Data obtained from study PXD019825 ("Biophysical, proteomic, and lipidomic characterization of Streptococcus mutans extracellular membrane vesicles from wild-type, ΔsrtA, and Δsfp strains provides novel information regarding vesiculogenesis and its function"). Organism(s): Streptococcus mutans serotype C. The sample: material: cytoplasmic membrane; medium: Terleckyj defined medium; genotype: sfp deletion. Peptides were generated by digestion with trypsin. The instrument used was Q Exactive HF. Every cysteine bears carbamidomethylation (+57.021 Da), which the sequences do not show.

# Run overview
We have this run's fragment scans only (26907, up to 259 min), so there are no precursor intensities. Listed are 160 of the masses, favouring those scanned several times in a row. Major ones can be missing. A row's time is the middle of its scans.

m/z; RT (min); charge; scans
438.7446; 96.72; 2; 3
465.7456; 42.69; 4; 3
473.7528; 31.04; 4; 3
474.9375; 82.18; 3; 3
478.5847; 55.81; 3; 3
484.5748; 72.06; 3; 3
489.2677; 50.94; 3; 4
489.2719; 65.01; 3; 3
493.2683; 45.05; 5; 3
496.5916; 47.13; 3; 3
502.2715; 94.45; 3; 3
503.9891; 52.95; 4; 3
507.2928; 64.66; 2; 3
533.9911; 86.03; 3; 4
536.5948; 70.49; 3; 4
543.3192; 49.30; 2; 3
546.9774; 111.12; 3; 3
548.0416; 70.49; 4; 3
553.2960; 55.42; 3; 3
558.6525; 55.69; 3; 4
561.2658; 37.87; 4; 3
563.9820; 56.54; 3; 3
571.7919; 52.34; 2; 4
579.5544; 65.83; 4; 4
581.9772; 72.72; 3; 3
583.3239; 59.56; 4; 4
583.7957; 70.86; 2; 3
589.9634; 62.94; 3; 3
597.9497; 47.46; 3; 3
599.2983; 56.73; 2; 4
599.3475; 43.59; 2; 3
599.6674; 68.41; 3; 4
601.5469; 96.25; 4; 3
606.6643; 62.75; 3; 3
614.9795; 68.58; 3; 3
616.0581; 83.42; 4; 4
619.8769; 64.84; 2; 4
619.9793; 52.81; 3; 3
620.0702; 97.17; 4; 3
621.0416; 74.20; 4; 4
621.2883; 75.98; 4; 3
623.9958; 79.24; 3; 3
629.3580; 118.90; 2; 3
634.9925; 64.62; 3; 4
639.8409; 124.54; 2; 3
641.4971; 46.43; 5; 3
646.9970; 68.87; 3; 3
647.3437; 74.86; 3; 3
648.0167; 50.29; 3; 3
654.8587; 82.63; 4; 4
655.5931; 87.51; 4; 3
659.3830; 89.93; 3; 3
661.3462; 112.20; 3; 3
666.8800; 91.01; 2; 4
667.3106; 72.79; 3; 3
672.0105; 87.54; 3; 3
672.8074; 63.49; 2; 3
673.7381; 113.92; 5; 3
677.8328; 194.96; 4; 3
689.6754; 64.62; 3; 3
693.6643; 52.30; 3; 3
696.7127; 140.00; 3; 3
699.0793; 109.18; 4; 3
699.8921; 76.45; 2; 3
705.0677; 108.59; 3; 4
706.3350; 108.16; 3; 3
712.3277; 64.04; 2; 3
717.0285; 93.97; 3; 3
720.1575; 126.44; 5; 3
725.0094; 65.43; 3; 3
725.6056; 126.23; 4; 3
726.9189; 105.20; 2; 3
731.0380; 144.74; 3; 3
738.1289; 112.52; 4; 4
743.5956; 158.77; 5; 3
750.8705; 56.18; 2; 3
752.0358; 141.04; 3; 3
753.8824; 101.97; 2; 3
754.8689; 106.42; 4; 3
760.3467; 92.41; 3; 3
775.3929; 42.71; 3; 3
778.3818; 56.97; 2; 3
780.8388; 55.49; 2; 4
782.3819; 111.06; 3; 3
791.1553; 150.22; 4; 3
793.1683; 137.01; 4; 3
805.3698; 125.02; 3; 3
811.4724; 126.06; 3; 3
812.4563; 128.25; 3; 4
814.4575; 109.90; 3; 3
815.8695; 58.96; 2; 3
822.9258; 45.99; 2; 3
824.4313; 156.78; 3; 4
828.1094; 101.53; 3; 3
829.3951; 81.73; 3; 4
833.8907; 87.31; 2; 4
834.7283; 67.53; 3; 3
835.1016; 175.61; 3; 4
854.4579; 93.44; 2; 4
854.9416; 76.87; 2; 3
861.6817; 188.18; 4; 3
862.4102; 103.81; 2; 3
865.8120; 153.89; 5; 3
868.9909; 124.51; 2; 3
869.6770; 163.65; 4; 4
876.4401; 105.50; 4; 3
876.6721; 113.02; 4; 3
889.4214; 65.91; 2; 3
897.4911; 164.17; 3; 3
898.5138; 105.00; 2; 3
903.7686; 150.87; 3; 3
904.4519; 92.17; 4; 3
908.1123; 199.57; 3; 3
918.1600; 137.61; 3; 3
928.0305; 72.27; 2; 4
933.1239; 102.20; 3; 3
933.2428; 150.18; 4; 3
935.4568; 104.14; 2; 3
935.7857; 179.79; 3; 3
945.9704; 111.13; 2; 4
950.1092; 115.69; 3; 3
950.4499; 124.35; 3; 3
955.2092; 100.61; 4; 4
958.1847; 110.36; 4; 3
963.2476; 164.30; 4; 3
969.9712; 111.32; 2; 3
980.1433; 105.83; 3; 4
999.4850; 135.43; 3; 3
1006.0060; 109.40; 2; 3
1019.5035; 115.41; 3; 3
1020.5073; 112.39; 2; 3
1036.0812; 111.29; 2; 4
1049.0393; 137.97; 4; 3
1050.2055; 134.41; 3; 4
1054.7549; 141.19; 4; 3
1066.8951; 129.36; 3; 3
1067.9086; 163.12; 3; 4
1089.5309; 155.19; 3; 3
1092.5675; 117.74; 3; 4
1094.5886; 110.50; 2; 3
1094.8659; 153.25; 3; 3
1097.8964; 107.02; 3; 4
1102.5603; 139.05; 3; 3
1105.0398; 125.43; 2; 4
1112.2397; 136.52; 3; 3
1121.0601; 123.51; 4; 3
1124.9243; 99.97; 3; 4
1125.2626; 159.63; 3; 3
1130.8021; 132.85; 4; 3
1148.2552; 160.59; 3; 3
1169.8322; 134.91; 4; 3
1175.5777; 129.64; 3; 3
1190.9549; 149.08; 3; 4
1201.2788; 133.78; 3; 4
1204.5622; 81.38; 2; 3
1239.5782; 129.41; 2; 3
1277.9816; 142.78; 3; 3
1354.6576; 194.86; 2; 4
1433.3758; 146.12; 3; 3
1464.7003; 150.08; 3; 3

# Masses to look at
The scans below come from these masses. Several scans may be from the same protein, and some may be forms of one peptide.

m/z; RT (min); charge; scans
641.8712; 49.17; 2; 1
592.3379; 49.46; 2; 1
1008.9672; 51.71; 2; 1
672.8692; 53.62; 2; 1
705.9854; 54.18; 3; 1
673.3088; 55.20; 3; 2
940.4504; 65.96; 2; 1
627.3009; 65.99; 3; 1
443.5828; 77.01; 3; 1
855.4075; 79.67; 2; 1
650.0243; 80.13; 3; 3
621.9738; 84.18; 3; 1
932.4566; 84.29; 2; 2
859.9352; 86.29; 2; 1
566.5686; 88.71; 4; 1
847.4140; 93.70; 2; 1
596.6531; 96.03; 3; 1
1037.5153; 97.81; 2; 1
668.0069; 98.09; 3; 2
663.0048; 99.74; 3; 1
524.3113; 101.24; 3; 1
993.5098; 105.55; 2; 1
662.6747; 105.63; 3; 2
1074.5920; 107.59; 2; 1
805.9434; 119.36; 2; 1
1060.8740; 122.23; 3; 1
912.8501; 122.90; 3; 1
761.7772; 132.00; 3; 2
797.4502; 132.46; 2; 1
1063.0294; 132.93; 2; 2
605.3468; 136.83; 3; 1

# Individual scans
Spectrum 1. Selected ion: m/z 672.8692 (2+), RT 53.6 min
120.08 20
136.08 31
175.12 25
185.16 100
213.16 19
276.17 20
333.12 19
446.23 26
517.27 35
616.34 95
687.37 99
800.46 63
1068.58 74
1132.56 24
Peak identities: {"y1 +R": 175.12, "y4 +GVD": 446.23, "y5 +A": 517.27, "y6 +V": 616.34, "y7 +A": 687.37, "y8 +L": 800.46, "y11 +ANM(+15.99)": 1132.56, "b2 +LV": 213.16, "y11-CH4SO": 1068.58, "a2": 185.16, "internal ANM(+15.99)": 333.12}
Possible sequences:
- LVANM(+15.99)LAVAGVDR (99%)
Source protein: Ribose-phosphate pyrophosphokinase 1 (prs1, Q8DWM2)

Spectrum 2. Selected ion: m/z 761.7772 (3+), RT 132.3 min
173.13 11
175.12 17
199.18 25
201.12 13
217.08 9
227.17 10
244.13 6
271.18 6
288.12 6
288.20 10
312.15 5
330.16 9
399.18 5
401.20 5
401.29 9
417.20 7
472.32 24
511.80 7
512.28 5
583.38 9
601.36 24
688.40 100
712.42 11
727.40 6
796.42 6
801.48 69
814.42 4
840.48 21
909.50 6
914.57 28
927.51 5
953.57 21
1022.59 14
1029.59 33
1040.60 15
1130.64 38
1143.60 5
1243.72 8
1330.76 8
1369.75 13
Peak identities: {"y1 +R": 175.12, "y2 +I": 288.20, "y3 +I": 401.29, "y4 +A": 472.32, "y5 +E": 601.36, "y6 +S": 688.40, "y7 +I": 801.48, "y8 +L": 914.57, "y9 +D": 1029.59, "y10 +T": 1130.64, "y11 +I": 1243.72, "y12 +S": 1330.76, "b2 +LI": 227.17, "b5 +DKI": 583.38, "b6 +E": 712.42, "b7 +Q": 840.48, "b8 +I": 953.57, "b9 +S": 1040.60, "b12 +ITD": 1369.75, "y2-NH3": 271.18, "b9-H2O": 1022.59, "b9-H2O++": 511.80, "b9-NH3++": 512.28, "a2": 199.18, "internal IS-CO": 173.13, "internal IS": 201.12, "internal TD": 217.08, "internal DK": 244.13, "internal SEA": 288.12, "internal ITD-H2O": 312.15, "internal ITD": 330.16, "internal ISEA": 401.20, "internal SITD": 417.20}
Possible sequences:
- LIDKIEQISITDLISEAIIR (99%)
Source protein: Ribose-phosphate pyrophosphokinase 1 (prs1, Q8DWM2)

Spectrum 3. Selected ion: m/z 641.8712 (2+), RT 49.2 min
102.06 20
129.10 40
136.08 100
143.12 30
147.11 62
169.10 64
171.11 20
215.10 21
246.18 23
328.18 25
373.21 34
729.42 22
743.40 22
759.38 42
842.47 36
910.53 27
Peak identities: {"y1 +K": 147.11, "y3 +PE": 373.21, "y6 +VRD": 743.40, "y7 +V": 842.47, "b2 +VD": 215.10, "b3 +L": 328.18, "b8": 910.53, "y1-H2O": 129.10, "imm. E": 102.06}
Possible sequences:
- VDLLVVRDPEK (99%)
Source protein: Universal stress protein (IGS65_009305, A0AAX1K329)

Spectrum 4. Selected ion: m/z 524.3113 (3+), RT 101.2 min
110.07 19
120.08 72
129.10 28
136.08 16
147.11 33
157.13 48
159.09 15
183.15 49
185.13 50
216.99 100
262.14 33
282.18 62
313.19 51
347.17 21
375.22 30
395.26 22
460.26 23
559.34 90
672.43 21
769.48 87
Peak identities: {"y1 +K": 147.11, "y2 +D": 262.14, "y3 +I": 375.22, "y5 +AI": 559.34, "y6 +I": 672.43, "y7 +P": 769.48, "b2 +LA": 185.13, "b3 +Q": 313.19, "b4 +F": 460.26, "y1-H2O": 129.10, "a2": 157.13, "internal PIA": 282.18, "internal AQF": 347.17, "internal PIAI": 395.26, "imm. F": 120.08}
Possible sequences:
- LAQFLQTPIAIIDK (99%)
Source protein: Ribose-phosphate pyrophosphokinase 1 (prs1, Q8DWM2)

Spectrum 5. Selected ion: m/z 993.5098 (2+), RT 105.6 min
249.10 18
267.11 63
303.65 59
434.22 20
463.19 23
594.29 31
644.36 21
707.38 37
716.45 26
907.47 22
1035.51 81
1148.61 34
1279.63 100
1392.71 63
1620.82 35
Peak identities: {"y8": 907.47, "y10 +GA": 1035.51, "y11 +L": 1148.61, "y12 +M": 1279.63, "y13 +I": 1392.71, "y15 +DL": 1620.82, "b2 +EH": 267.11, "b5 +VDL": 594.29, "b6 +I": 707.38, "b2-H2O": 249.10, "b4-H2O": 463.19}
Possible sequences:
- EHVDLIMLGATGLNAFER (90%)
Source protein: Universal stress protein (IGS65_009305, A0AAX1K329)

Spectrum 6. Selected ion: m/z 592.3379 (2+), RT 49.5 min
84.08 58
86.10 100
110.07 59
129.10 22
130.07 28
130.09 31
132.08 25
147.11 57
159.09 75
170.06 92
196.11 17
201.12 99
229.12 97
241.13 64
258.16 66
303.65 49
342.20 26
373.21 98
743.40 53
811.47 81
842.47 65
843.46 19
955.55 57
Against scan 3, this peptide measures about 99.07 Da lighter. Shared peaks include scan 3's y1, y3, y6 and y7. Shifted by that mass: scan 3's b3 to 229.12 (b2 here), b8 to 811.47 (b7 here).
Peak identities: {"y1 +K": 147.11, "y3 +PE": 373.21, "y6 +VRD": 743.40, "y7 +V": 842.47, "y8 +L": 955.55, "b2 +DL": 229.12, "b3 +L": 342.20, "b7": 811.47, "y1-H2O": 129.10, "y1-NH3": 130.09, "a2": 201.12, "imm. K-NH3": 84.08, "imm. L/I": 86.10}
Possible sequences:
- DLLVVRDPEK (99%)
Source protein: Universal stress protein (IGS65_009305, A0AAX1K329)

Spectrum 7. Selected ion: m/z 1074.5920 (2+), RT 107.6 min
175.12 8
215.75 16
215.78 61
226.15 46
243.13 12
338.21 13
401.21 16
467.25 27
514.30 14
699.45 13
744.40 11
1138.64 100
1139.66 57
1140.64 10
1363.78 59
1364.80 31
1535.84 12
Peak identities: {"y1 +R": 175.12, "y3 +PE": 401.21, "y4 +I": 514.30, "y6 +TE": 744.40, "y10": 1138.64, "y12 +PK": 1363.78, "b3 +(-17.03)-QII": 338.21, "b4 +E": 467.25, "internal PK": 226.15, "internal IE": 243.13}
Possible sequences:
- (-17.03)-QIIEFGNPKPLLATEIPER (90%)
Source protein: Universal stress protein (IGS65_009305, A0AAX1K329)

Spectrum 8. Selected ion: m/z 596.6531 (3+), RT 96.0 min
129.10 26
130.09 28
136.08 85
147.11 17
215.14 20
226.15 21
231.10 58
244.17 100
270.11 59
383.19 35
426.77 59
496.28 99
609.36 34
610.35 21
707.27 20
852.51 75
Peak identities: {"y1 +K": 147.11, "y2 +P": 244.17, "y8": 852.51, "y8++": 426.77, "y14+++": 496.28, "b2 +TE": 231.10, "y1-H2O": 129.10, "y1-NH3": 130.09, "internal IT": 215.14, "internal PGD": 270.11, "internal PGDI": 383.19, "internal PGDIII": 609.36}
Possible sequences:
- TEAESFGITPGDIIIPK (90%)
Source protein: Glutamyl aminopeptidase (pepA, A0AAX1K2Q9)

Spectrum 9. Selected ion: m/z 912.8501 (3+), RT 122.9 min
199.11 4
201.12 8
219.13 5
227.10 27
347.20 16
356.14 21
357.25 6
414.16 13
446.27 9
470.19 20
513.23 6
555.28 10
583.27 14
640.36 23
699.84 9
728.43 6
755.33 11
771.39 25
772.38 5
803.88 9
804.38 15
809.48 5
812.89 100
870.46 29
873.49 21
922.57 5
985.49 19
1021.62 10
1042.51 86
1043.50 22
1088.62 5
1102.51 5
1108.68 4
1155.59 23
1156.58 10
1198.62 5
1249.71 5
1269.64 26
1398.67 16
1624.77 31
Peak identities: {"y3 +PIK": 357.25, "y7": 728.43, "y11": 1198.62, "b7": 809.48, "b8 +L": 922.57, "b10 +VS": 1108.68, "y12-H2O++": 640.36}
Possible sequences:
- LLRPDTILVSIM(+15.99)AVNNEIGSVQPIK (90%)
Source protein: Aminotransferase (SMU_841, Q8DUR2)

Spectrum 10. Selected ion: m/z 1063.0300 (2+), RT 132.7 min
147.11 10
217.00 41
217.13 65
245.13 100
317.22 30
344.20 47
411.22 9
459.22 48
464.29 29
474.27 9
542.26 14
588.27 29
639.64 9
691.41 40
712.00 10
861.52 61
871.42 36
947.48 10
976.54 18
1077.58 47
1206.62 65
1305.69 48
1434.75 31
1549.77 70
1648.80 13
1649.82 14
Peak identities: {"y1 +K": 147.11, "y3 +GI": 317.22, "y4 +F": 464.29, "y7 +GGL": 691.41, "y9 +GL": 861.52, "y10 +D": 976.54, "y11 +T": 1077.58, "y12 +E": 1206.62, "y13 +V": 1305.69, "y14 +E": 1434.75, "y15 +D": 1549.77, "internal PF-CO": 217.13, "internal PF": 245.13, "internal PFV": 344.20, "internal PFVD": 459.22, "internal PFVDE": 588.27}
Possible sequences:
- MTPFVDEVETDGLGGLFGIK (99%)
Source protein: Glutamyl aminopeptidase (pepA, A0AAX1K2Q9)

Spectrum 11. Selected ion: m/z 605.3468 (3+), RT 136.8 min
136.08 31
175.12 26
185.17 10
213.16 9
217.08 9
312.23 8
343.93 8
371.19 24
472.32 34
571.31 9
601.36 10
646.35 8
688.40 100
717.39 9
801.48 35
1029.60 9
Relative to scan 2, the neutral mass is about 469.29 Da lighter. The peaks in common include scan 2's y1, y4, y5, y6, y7 and y9. Moved by the same mass: scan 2's b7 to 371.19 (b3 here), b9 to 571.31 (b5 here).
Peak identities: {"y1 +R": 175.12, "y4 +AII": 472.32, "y5 +E": 601.36, "y6 +S": 688.40, "y7 +I": 801.48, "y9 +DL": 1029.60, "b3 +IEQ": 371.19, "b5 +IS": 571.31, "internal TD": 217.08}
Possible sequences:
- IEQISITDLISEAIIR (99%)
Source protein: Ribose-phosphate pyrophosphokinase 1 (prs1, Q8DWM2)

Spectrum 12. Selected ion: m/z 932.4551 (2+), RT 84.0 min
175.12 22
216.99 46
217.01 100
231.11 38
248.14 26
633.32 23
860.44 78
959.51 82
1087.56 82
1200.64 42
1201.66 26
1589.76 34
Peak identities: {"y1 +R": 175.12, "y5": 633.32, "y7 +NI": 860.44, "y8 +V": 959.51, "y9 +Q": 1087.56, "y10 +I": 1200.64, "a2": 248.14}
Possible sequences:
- QFSDGEIQVNIEESIR (90%)
Source protein: Ribose-phosphate pyrophosphokinase 1 (prs1, Q8DWM2)

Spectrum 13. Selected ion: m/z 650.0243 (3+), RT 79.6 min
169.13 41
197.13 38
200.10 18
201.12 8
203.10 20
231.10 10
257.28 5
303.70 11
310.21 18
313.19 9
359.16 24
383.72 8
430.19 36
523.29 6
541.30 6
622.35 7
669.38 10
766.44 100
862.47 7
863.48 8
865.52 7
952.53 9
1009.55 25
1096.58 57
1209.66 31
Peak identities: {"y5": 669.38, "y6 +P": 766.44, "y6++": 383.72, "y8 +SV": 952.53, "y9 +G": 1009.55, "y10 +S": 1096.58, "y11 +I": 1209.66, "b2 +TE": 231.10, "b3 +Q": 359.16, "b4 +A": 430.19, "a2": 203.10, "internal PV-CO": 169.13, "internal PV": 197.13, "internal QA": 200.10, "internal IS": 201.12, "internal QAI": 313.19, "internal PVISGS": 541.30}
Possible sequences:
- TEQAIPVISGSVPPHFLR (99%)
Source protein: Glutamyl aminopeptidase (pepA, A0AAX1K2Q9)

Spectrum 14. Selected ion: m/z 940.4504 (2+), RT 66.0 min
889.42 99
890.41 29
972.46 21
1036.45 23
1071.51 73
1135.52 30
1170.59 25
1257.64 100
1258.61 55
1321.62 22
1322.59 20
Peak identities: {"y7": 889.42, "y8 +M(+15.99)": 1036.45, "y9 +V": 1135.52, "y11 +SV": 1321.62, "y8-CH4SO": 972.46, "y10-CH4SO": 1170.59}
Possible sequences:
- ASAETVSVVM(+15.99)PYYGYAR (90%)
Source protein: Ribose-phosphate pyrophosphokinase 1 (prs1, Q8DWM2)

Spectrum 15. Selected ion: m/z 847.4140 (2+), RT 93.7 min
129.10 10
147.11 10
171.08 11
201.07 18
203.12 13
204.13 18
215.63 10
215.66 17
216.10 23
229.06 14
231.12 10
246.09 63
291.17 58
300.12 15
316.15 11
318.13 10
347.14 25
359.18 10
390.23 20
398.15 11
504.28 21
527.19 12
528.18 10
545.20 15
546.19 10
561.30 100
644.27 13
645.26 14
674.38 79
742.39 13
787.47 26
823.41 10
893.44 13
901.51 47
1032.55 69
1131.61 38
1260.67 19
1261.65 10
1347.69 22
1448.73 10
Peak identities: {"y1 +K": 147.11, "y2 +G": 204.13, "y3 +S": 291.17, "y4 +V": 390.23, "y5 +N": 504.28, "y6 +G": 561.30, "y7 +I": 674.38, "y8 +I": 787.47, "y9 +N": 901.51, "y10 +M": 1032.55, "y11 +V": 1131.61, "y12 +E": 1260.67, "y13 +S": 1347.69, "y14 +T": 1448.73, "b2 +MN": 246.09, "b3 +T": 347.14, "y1-H2O": 129.10, "b2-NH3": 229.06, "b5-H2O": 545.20, "b5-NH3": 546.19, "b6-H2O": 644.27, "b6-NH3": 645.26, "internal VM-CO": 203.12, "internal NT": 216.10, "internal VM": 231.12, "internal TSE-H2O": 300.12, "internal SEV": 316.15, "internal TSE": 318.13, "internal MNI": 359.18}
Possible sequences:
- MNTSEVMNIIGNVSGK (99%)
Source protein: Ribose-phosphate pyrophosphokinase 1 (prs1, Q8DWM2)

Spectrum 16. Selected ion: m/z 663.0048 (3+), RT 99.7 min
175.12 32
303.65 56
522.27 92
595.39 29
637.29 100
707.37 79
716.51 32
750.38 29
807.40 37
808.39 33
Peak identities: {"y1 +R": 175.12, "y4 +AFE": 522.27, "y5 +N(+0.98)": 637.29, "y6 +L": 750.38, "y7 +G": 807.40, "b6": 707.37}
Possible sequences:
- EHVDLIMLGATGLN(+0.98)AFER (90%)
Source protein: Universal stress protein (IGS65_009305, A0AAX1K329)

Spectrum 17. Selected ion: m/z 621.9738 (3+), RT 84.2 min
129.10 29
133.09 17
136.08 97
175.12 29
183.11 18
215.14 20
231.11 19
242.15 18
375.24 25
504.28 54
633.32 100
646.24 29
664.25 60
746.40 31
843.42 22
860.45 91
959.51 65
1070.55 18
The same neutral mass as scan 12, at another charge and at about the same time. Shared peaks include that scan's y1, y5, y7 and y8.
Peak identities: {"y1 +R": 175.12, "y3 +SI": 375.24, "y4 +E": 504.28, "y5 +E": 633.32, "y6 +I": 746.40, "y7 +N": 860.45, "y8 +V": 959.51, "b6": 664.25, "y7-NH3": 843.42, "y9-NH3": 1070.55, "b6-H2O": 646.24}
Possible sequences:
- QFSDGEIQVNIEESIR (99%)
Source protein: Ribose-phosphate pyrophosphokinase 1 (prs1, Q8DWM2)

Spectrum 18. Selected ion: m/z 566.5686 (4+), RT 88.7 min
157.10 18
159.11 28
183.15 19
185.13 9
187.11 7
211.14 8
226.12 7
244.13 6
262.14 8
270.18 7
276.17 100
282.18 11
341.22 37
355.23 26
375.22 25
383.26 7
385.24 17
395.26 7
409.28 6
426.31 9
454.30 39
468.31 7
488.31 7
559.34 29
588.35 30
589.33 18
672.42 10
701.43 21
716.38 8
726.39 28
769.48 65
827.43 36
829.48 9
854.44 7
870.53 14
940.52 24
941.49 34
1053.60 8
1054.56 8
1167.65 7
Peak identities: {"y2 +TR": 276.17, "y5 +VVD": 589.33, "y6 +H": 726.39, "y7 +T": 827.43, "y8 +L": 940.52, "y9 +L": 1053.60, "b2 +GV": 157.10, "b3 +S": 244.13, "b3-H2O": 226.12, "internal NLL": 341.22, "internal NLLL": 454.30}
Possible sequences:
- GVSVALRNDANLLLTHVVDTR (90%)
Source protein: Universal stress protein (IGS65_009305, A0AAX1K329)
Looks chimeric with: KLAQFLQTPIAIIDK (3+), giving y2 262.14, y3 375.22, y4 488.31, y5 559.34, b5 588.35, y6 672.42, b6 701.43, y7 769.48

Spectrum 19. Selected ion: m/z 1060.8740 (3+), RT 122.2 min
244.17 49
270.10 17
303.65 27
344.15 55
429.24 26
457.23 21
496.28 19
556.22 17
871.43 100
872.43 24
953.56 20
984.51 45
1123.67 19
Peak identities: {"y2 +PK": 244.17, "y9": 953.56, "y11 +GI": 1123.67, "b3 +VED": 344.15, "b4 +I": 457.23, "a4": 429.24, "internal PGD": 270.10, "internal PGDII": 496.28}
Possible sequences:
- VEDIVFDGGFADKTEAESFGITPGDIIIPK (60%)
Source protein: Glutamyl aminopeptidase (pepA, A0AAX1K2Q9), if the peptide is right

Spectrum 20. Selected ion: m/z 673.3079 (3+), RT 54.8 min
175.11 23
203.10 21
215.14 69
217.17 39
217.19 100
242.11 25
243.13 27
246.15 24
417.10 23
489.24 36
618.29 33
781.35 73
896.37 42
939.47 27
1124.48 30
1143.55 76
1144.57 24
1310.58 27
Peak identities: {"y2 +AR": 246.15, "y4 +NQ(+0.98)": 489.24, "y6 +YE": 781.35, "y7 +D": 896.37, "y9 +LD": 1124.48, "y11 +SV": 1310.58, "b2 +LE": 243.13, "a2": 215.14}
Possible sequences:
- LEQEAHSVLDDYENQ(+0.98)AR (55%)
- LEQEAHSVLDDYEN(+0.98)QAR (40%)
Source protein: Universal stress protein (IGS65_009305, A0AAX1K329)

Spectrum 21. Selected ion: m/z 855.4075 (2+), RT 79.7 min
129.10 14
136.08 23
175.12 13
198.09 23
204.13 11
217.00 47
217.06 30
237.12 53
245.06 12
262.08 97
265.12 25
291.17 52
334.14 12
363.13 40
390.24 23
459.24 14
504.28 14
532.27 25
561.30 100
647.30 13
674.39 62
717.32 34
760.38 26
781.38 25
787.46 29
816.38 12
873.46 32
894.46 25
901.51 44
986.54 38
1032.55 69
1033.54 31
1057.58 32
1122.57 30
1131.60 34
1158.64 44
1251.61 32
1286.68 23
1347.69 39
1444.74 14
Relative to scan 15, the neutral mass is about 15.99 Da heavier. The peaks in common include scan 15's y5, y6, y7, y8, y9, y10, y11 and y13. Moved by the same mass: scan 15's b2 to 262.08.
Peak identities: {"y2 +GK": 204.13, "y3 +S": 291.17, "y4 +V": 390.24, "y5 +N": 504.28, "y6 +G": 561.30, "y7 +I": 674.39, "y8 +I": 787.46, "y9 +N": 901.51, "y10 +M": 1032.55, "y11 +V": 1131.60, "y13 +SE": 1347.69, "b2 +M(+15.99)N": 262.08, "b3 +T": 363.13, "y1-H2O": 129.10, "b2-CH4SO": 198.09, "b2-NH3": 245.06}
Possible sequences:
- M(+15.99)NTSEVMNIIGNVSGK (90%)
Source protein: Ribose-phosphate pyrophosphokinase 1 (prs1, Q8DWM2)

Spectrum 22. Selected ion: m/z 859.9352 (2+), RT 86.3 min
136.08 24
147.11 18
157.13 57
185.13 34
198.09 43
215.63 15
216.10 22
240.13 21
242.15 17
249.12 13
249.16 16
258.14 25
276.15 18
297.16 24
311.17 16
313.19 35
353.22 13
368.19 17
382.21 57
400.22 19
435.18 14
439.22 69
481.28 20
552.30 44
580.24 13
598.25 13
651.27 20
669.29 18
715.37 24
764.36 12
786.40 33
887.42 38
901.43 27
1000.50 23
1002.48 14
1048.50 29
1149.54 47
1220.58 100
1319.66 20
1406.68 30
Peak identities: {"y1 +K": 147.11, "y2 +E": 276.15, "y3 +Y": 439.22, "y4 +I": 552.30, "y5 +Y": 715.37, "y6 +A": 786.40, "y7 +D": 901.43, "y8 +F": 1048.50, "y9 +T": 1149.54, "y10 +A": 1220.58, "y11 +V": 1319.66, "y12 +S": 1406.68, "b2 +AL": 185.13, "b3 +Q": 313.19, "b4 +S": 400.22, "y2-H2O": 258.14, "b4-H2O": 382.21, "b5-H2O": 481.28, "a2": 157.13, "internal QS-H2O": 198.09, "internal QS": 216.10, "internal LQ": 242.15, "internal TF": 249.12, "imm. Y": 136.08}
Possible sequences:
- ALQSVATFDAYIYEK (99%)
Source protein: Universal stress protein (IGS65_009305, A0AAX1K329)

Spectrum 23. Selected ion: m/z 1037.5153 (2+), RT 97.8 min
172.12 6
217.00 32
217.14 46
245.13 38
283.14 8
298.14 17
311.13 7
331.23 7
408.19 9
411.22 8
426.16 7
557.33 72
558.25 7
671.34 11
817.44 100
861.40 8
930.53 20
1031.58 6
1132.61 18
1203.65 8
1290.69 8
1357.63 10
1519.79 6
Peak identities: {"y3 +AIK": 331.23, "y5 +PE": 557.33, "y7 +PY": 817.44, "y8 +L": 930.53, "y9 +T": 1031.58, "y10 +T": 1132.61, "y11 +A": 1203.65, "y12 +S": 1290.69, "b2 +MI": 245.13, "b3 +Y": 408.19, "a2": 217.14, "internal PEA": 298.14, "internal PEAI": 411.22, "internal YFD": 426.16, "internal PYPEA": 558.25}
Possible sequences:
- MIYFDNSATTLPYPEAIK (99%)
Source protein: Aminotransferase (SMU_841, Q8DUR2)

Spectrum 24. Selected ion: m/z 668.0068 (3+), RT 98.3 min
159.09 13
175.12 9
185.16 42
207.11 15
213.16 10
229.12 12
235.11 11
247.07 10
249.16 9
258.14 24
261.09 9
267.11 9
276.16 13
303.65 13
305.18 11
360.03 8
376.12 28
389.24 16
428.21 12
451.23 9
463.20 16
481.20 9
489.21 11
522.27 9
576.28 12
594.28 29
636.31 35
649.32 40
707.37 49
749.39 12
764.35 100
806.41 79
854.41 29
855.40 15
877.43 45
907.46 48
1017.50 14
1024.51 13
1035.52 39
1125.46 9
Against scan 5, the neutral mass is about 15.99 Da heavier. Recurring here: scan 5's b2, b5, b6, y8 and y10.
Peak identities: {"y1 +R": 175.12, "y3 +FE": 451.23, "y4 +A": 522.27, "y5 +N": 636.31, "y6 +L": 749.39, "y7 +G": 806.41, "y8 +T": 907.46, "y10 +GA": 1035.52, "b2 +EH": 267.11, "b4 +VD": 481.20, "b5 +L": 594.28, "b6 +I": 707.37, "b7 +M(+15.99)": 854.41, "b9 +LG": 1024.51, "y10-H2O": 1017.50, "b4-H2O": 463.20, "b5-H2O": 576.28, "internal DL": 229.12}
Possible sequences:
- EHVDLIM(+15.99)LGATGLNAFER (99%)
Source protein: Universal stress protein (IGS65_009305, A0AAX1K329)
Looks chimeric with: AKGDWSMDSFIDMEIEK (3+), giving y2 276.16, y3 389.24, y5 649.32, y6 764.35, y7 877.43, b10 1125.46

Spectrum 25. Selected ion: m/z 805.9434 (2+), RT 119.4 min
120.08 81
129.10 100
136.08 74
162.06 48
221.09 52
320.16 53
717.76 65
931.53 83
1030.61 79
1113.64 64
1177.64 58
Peak identities: {"y8": 931.53, "y9 +V": 1030.61, "y10 +M(+15.99)": 1177.64, "b2 +YG": 221.09, "b3 +V": 320.16, "y1-H2O": 129.10, "imm. Y": 136.08}
Possible sequences:
- YGVLM(+15.99)VTELLQSLK via the M+1 peak (90%)
Source protein: Glutamyl aminopeptidase (pepA, A0AAX1K2Q9)

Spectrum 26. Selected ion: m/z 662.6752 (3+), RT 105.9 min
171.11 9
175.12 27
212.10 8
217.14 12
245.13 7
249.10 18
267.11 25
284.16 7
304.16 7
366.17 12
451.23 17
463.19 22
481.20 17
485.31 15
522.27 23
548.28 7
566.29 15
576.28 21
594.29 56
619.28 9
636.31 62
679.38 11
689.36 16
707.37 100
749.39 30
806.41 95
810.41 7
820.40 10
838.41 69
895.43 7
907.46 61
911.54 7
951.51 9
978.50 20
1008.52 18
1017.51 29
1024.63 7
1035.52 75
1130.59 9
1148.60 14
Same neutral mass as scan 5, in a different charge state and at about the same time. Recurring here: that scan's b2, b5, b6, y8, y10 and y11.
Peak identities: {"y1 +R": 175.12, "y2 +E": 304.16, "y3 +F": 451.23, "y4 +A": 522.27, "y5 +N": 636.31, "y6 +L": 749.39, "y7 +G": 806.41, "y8 +T": 907.46, "y9 +A": 978.50, "y10 +G": 1035.52, "y11 +L": 1148.60, "b2 +EH": 267.11, "b3 +V": 366.17, "b4 +D": 481.20, "b5 +L": 594.29, "b6 +I": 707.37, "b7 +M": 838.41, "b9 +LG": 1008.52, "y5-NH3": 619.28, "y10-H2O": 1017.51, "y11-H2O": 1130.59, "y11-NH3++": 566.29, "b2-H2O": 249.10, "b4-H2O": 463.19, "b5-H2O": 576.28, "b6-H2O": 689.36, "b7-H2O": 820.40, "a6": 679.38, "a7": 810.41, "internal LG": 171.11, "internal IM-CO": 217.14, "internal IM": 245.13}
Possible sequences:
- EHVDLIMLGATGLNAFER (99%)
Source protein: Universal stress protein (IGS65_009305, A0AAX1K329)

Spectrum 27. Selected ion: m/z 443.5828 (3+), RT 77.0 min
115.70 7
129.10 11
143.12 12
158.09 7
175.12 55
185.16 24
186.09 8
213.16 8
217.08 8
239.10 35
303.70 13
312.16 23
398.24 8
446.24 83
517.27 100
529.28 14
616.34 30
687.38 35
Against scan 1, this peptide measures about 16.00 Da lighter. Shared peaks include that scan's b2, y1, y4, y5, y6 and y7.
Peak identities: {"y1 +R": 175.12, "y4 +GVD": 446.24, "y5 +A": 517.27, "y6 +V": 616.34, "y7 +A": 687.38, "b2 +LV": 213.16, "b4 +AN": 398.24, "b5 +M": 529.28, "y1-NH3": 158.09, "a2": 185.16, "internal AN": 186.09}
Possible sequences:
- LVANMLAVAGVDR (99%)
Source protein: Ribose-phosphate pyrophosphokinase 1 (prs1, Q8DWM2)

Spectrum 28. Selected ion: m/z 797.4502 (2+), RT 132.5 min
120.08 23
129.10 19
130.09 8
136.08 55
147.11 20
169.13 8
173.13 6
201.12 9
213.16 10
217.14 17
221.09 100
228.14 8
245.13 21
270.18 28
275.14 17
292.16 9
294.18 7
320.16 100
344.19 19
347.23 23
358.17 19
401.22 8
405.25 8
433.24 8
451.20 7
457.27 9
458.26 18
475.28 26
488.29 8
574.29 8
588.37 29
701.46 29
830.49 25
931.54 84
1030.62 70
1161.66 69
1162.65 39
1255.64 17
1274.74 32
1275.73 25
Peak identities: {"y1 +K": 147.11, "y3 +SL": 347.23, "y4 +Q": 475.28, "y5 +L": 588.37, "y6 +L": 701.46, "y7 +E": 830.49, "y8 +T": 931.54, "y9 +V": 1030.62, "y10 +M": 1161.66, "y11 +L": 1274.74, "b2 +YG": 221.09, "b3 +V": 320.16, "b4 +L": 433.24, "y1-H2O": 129.10, "y1-NH3": 130.09, "y4-H2O": 457.27, "y4-NH3": 458.26, "a3": 292.16, "a4": 405.25, "internal VT-CO": 173.13, "internal VT": 201.12, "internal VL": 213.16, "internal LM-CO": 217.14, "internal LM": 245.13, "internal GVL": 270.18, "internal GVLM": 401.22, "imm. Y": 136.08}
Possible sequences:
- YGVLMVTELLQSLK (99%)
Source protein: Glutamyl aminopeptidase (pepA, A0AAX1K2Q9)

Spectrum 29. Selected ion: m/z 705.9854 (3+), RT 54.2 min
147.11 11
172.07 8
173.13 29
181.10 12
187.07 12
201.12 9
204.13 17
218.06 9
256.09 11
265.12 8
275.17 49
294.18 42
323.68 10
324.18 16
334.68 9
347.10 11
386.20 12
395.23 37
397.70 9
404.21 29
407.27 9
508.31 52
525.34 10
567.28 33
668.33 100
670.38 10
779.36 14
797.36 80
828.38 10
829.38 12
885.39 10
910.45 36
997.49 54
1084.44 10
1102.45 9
Peak identities: no ion series assigned
Possible sequences: unknown

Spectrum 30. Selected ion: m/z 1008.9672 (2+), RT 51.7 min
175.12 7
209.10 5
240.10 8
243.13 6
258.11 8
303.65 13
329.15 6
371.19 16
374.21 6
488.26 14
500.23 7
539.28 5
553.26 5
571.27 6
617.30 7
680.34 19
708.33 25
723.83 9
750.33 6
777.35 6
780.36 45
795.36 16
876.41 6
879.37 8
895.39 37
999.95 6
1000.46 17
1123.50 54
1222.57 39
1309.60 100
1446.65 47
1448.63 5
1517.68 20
Peak identities: {"y1 +R": 175.12, "y3 +QA": 374.21, "y4 +N": 488.26, "y5 +E": 617.30, "y6 +Y": 780.36, "y7 +D": 895.39, "y9 +LD": 1123.50, "y10 +V": 1222.57, "y11 +S": 1309.60, "y12 +H": 1446.65, "y12++": 723.83, "b2 +LE": 243.13, "b3 +Q": 371.19, "b4 +E": 500.23, "b5 +A": 571.27, "b6 +H": 708.33, "b7 +S": 795.36, "b5-H2O": 553.26, "b7-H2O": 777.35, "b8-H2O": 876.41, "a6": 680.34, "precursor-H2O++": 999.95, "precursor-NH3++": 1000.46, "internal AH": 209.10, "internal EQ-H2O": 240.10, "internal EQ": 258.11, "internal QEA": 329.15}
Possible sequences:
- LEQEAHSVLDDYENQAR (99%)
Source protein: Universal stress protein (IGS65_009305, A0AAX1K329)

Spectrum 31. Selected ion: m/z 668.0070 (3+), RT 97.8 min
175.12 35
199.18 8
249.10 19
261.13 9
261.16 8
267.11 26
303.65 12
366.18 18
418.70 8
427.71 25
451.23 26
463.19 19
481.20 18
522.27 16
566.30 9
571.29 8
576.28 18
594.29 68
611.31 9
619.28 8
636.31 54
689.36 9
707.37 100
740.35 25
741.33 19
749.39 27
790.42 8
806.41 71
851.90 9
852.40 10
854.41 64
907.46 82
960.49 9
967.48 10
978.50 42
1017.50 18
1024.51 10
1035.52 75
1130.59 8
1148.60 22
Same precursor as scan 24. Recurring here: scan 24's y1, y3, y4, y5, y6, y7, y8 and y10.
Peak identities: {"y1 +R": 175.12, "y3 +FE": 451.23, "y4 +A": 522.27, "y5 +N": 636.31, "y6 +L": 749.39, "y7 +G": 806.41, "y8 +T": 907.46, "y9 +A": 978.50, "y10 +G": 1035.52, "y11 +L": 1148.60, "b2 +EH": 267.11, "b3 +V": 366.18, "b4 +D": 481.20, "b5 +L": 594.29, "b6 +I": 707.37, "b7 +M(+15.99)": 854.41, "b7++": 427.71, "b9 +LG": 1024.51, "y5-NH3": 619.28, "y9-H2O": 960.49, "y10-H2O": 1017.50, "y11-H2O": 1130.59, "b2-H2O": 249.10, "b4-H2O": 463.19, "b5-H2O": 576.28, "b6-H2O": 689.36, "b7-H2O++": 418.70, "internal IM(+15.99)": 261.13}
Possible sequences:
- EHVDLIM(+15.99)LGATGLNAFER (99%)
Source protein: Universal stress protein (IGS65_009305, A0AAX1K329)

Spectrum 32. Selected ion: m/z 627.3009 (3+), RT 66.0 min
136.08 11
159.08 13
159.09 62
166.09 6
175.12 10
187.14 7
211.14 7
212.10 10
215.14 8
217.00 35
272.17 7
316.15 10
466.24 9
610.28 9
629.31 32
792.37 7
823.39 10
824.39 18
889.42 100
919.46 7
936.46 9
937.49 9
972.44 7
Peak identities: {"y1 +R": 175.12, "y4 +GYA": 466.24, "y5 +Y": 629.31, "y6 +Y": 792.37, "y7 +P": 889.42, "b2 +AS": 159.08, "b3-H2O": 212.10, "imm. Y": 136.08}
Possible sequences:
- ASAETVSVVM(+15.99)PYYGYAR (90%)
Source protein: Ribose-phosphate pyrophosphokinase 1 (prs1, Q8DWM2)

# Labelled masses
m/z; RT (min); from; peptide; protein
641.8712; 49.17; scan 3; VDLLVVRDPEK; Universal stress protein (A0AAX1K329)
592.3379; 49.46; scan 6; DLLVVRDPEK; Universal stress protein (A0AAX1K329)
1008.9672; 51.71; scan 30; LEQEAHSVLDDYENQAR; Universal stress protein (A0AAX1K329)
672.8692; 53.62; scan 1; LVANM(+15.99)LAVAGVDR; prs1
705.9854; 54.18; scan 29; unknown; -
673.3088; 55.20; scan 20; LEQEAHSVLDDYENQ(+0.98)AR (site uncertain); Universal stress protein (A0AAX1K329)
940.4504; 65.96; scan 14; ASAETVSVVM(+15.99)PYYGYAR; prs1
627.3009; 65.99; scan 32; ASAETVSVVM(+15.99)PYYGYAR; prs1
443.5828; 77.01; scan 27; LVANMLAVAGVDR; prs1
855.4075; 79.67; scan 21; M(+15.99)NTSEVMNIIGNVSGK; prs1
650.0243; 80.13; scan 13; TEQAIPVISGSVPPHFLR; pepA
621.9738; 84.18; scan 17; QFSDGEIQVNIEESIR; prs1
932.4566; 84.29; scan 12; QFSDGEIQVNIEESIR; prs1
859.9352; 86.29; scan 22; ALQSVATFDAYIYEK; Universal stress protein (A0AAX1K329)
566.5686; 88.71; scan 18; GVSVALRNDANLLLTHVVDTR; Universal stress protein (A0AAX1K329)
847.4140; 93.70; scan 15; MNTSEVMNIIGNVSGK; prs1
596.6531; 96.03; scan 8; TEAESFGITPGDIIIPK; pepA
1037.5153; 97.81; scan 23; MIYFDNSATTLPYPEAIK; Aminotransferase (Q8DUR2)
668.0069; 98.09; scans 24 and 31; EHVDLIM(+15.99)LGATGLNAFER; Universal stress protein (A0AAX1K329)
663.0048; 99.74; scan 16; EHVDLIMLGATGLN(+0.98)AFER; Universal stress protein (A0AAX1K329)
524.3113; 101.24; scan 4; LAQFLQTPIAIIDK; prs1
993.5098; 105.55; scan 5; EHVDLIMLGATGLNAFER; Universal stress protein (A0AAX1K329)
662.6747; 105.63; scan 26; EHVDLIMLGATGLNAFER; Universal stress protein (A0AAX1K329)
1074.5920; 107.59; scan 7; (-17.03)-QIIEFGNPKPLLATEIPER; Universal stress protein (A0AAX1K329)
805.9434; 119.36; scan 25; YGVLM(+15.99)VTELLQSLK via the M+1 peak; pepA
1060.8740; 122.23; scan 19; VEDIVFDGGFADKTEAESFGITPGDIIIPK (uncertain); pepA, if the peptide is right
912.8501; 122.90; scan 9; LLRPDTILVSIM(+15.99)AVNNEIGSVQPIK; Aminotransferase (Q8DUR2)
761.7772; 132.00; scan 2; LIDKIEQISITDLISEAIIR; prs1
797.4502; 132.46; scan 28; YGVLMVTELLQSLK; pepA
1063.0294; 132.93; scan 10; MTPFVDEVETDGLGGLFGIK; pepA
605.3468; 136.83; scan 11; IEQISITDLISEAIIR; prs1

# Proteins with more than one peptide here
- Scans 1, 2, 4, 11, 12, 14, 15, 17, 21, 27 and 32: 7 peptides of Ribose-phosphate pyrophosphokinase 1 (prs1, Q8DWM2). These scans cover residues 36-51, 82-98, 113-125, 183-196, 203-218 and 286-305 of its 322 residues.
- Scans 3, 5, 6, 7, 16, 18, 20, 22, 24, 26, 30 and 31: 7 peptides of Universal stress protein (IGS65_009305, A0AAX1K329). These scans cover residues 24-76, 85-121 and 137-147 of its 149 residues.
- Scans 8, 10, 13, 25 and 28: 4 peptides of Glutamyl aminopeptidase (pepA, A0AAX1K2Q9). These scans cover residues 32-51, 107-124, 148-164 and 185-198 of its 355 residues. Scan 19 may belong here too.
- Scans 9 and 23: 2 peptides of Aminotransferase (SMU_841, Q8DUR2). These scans cover residues 1-18 and 134-158 of its 380 residues.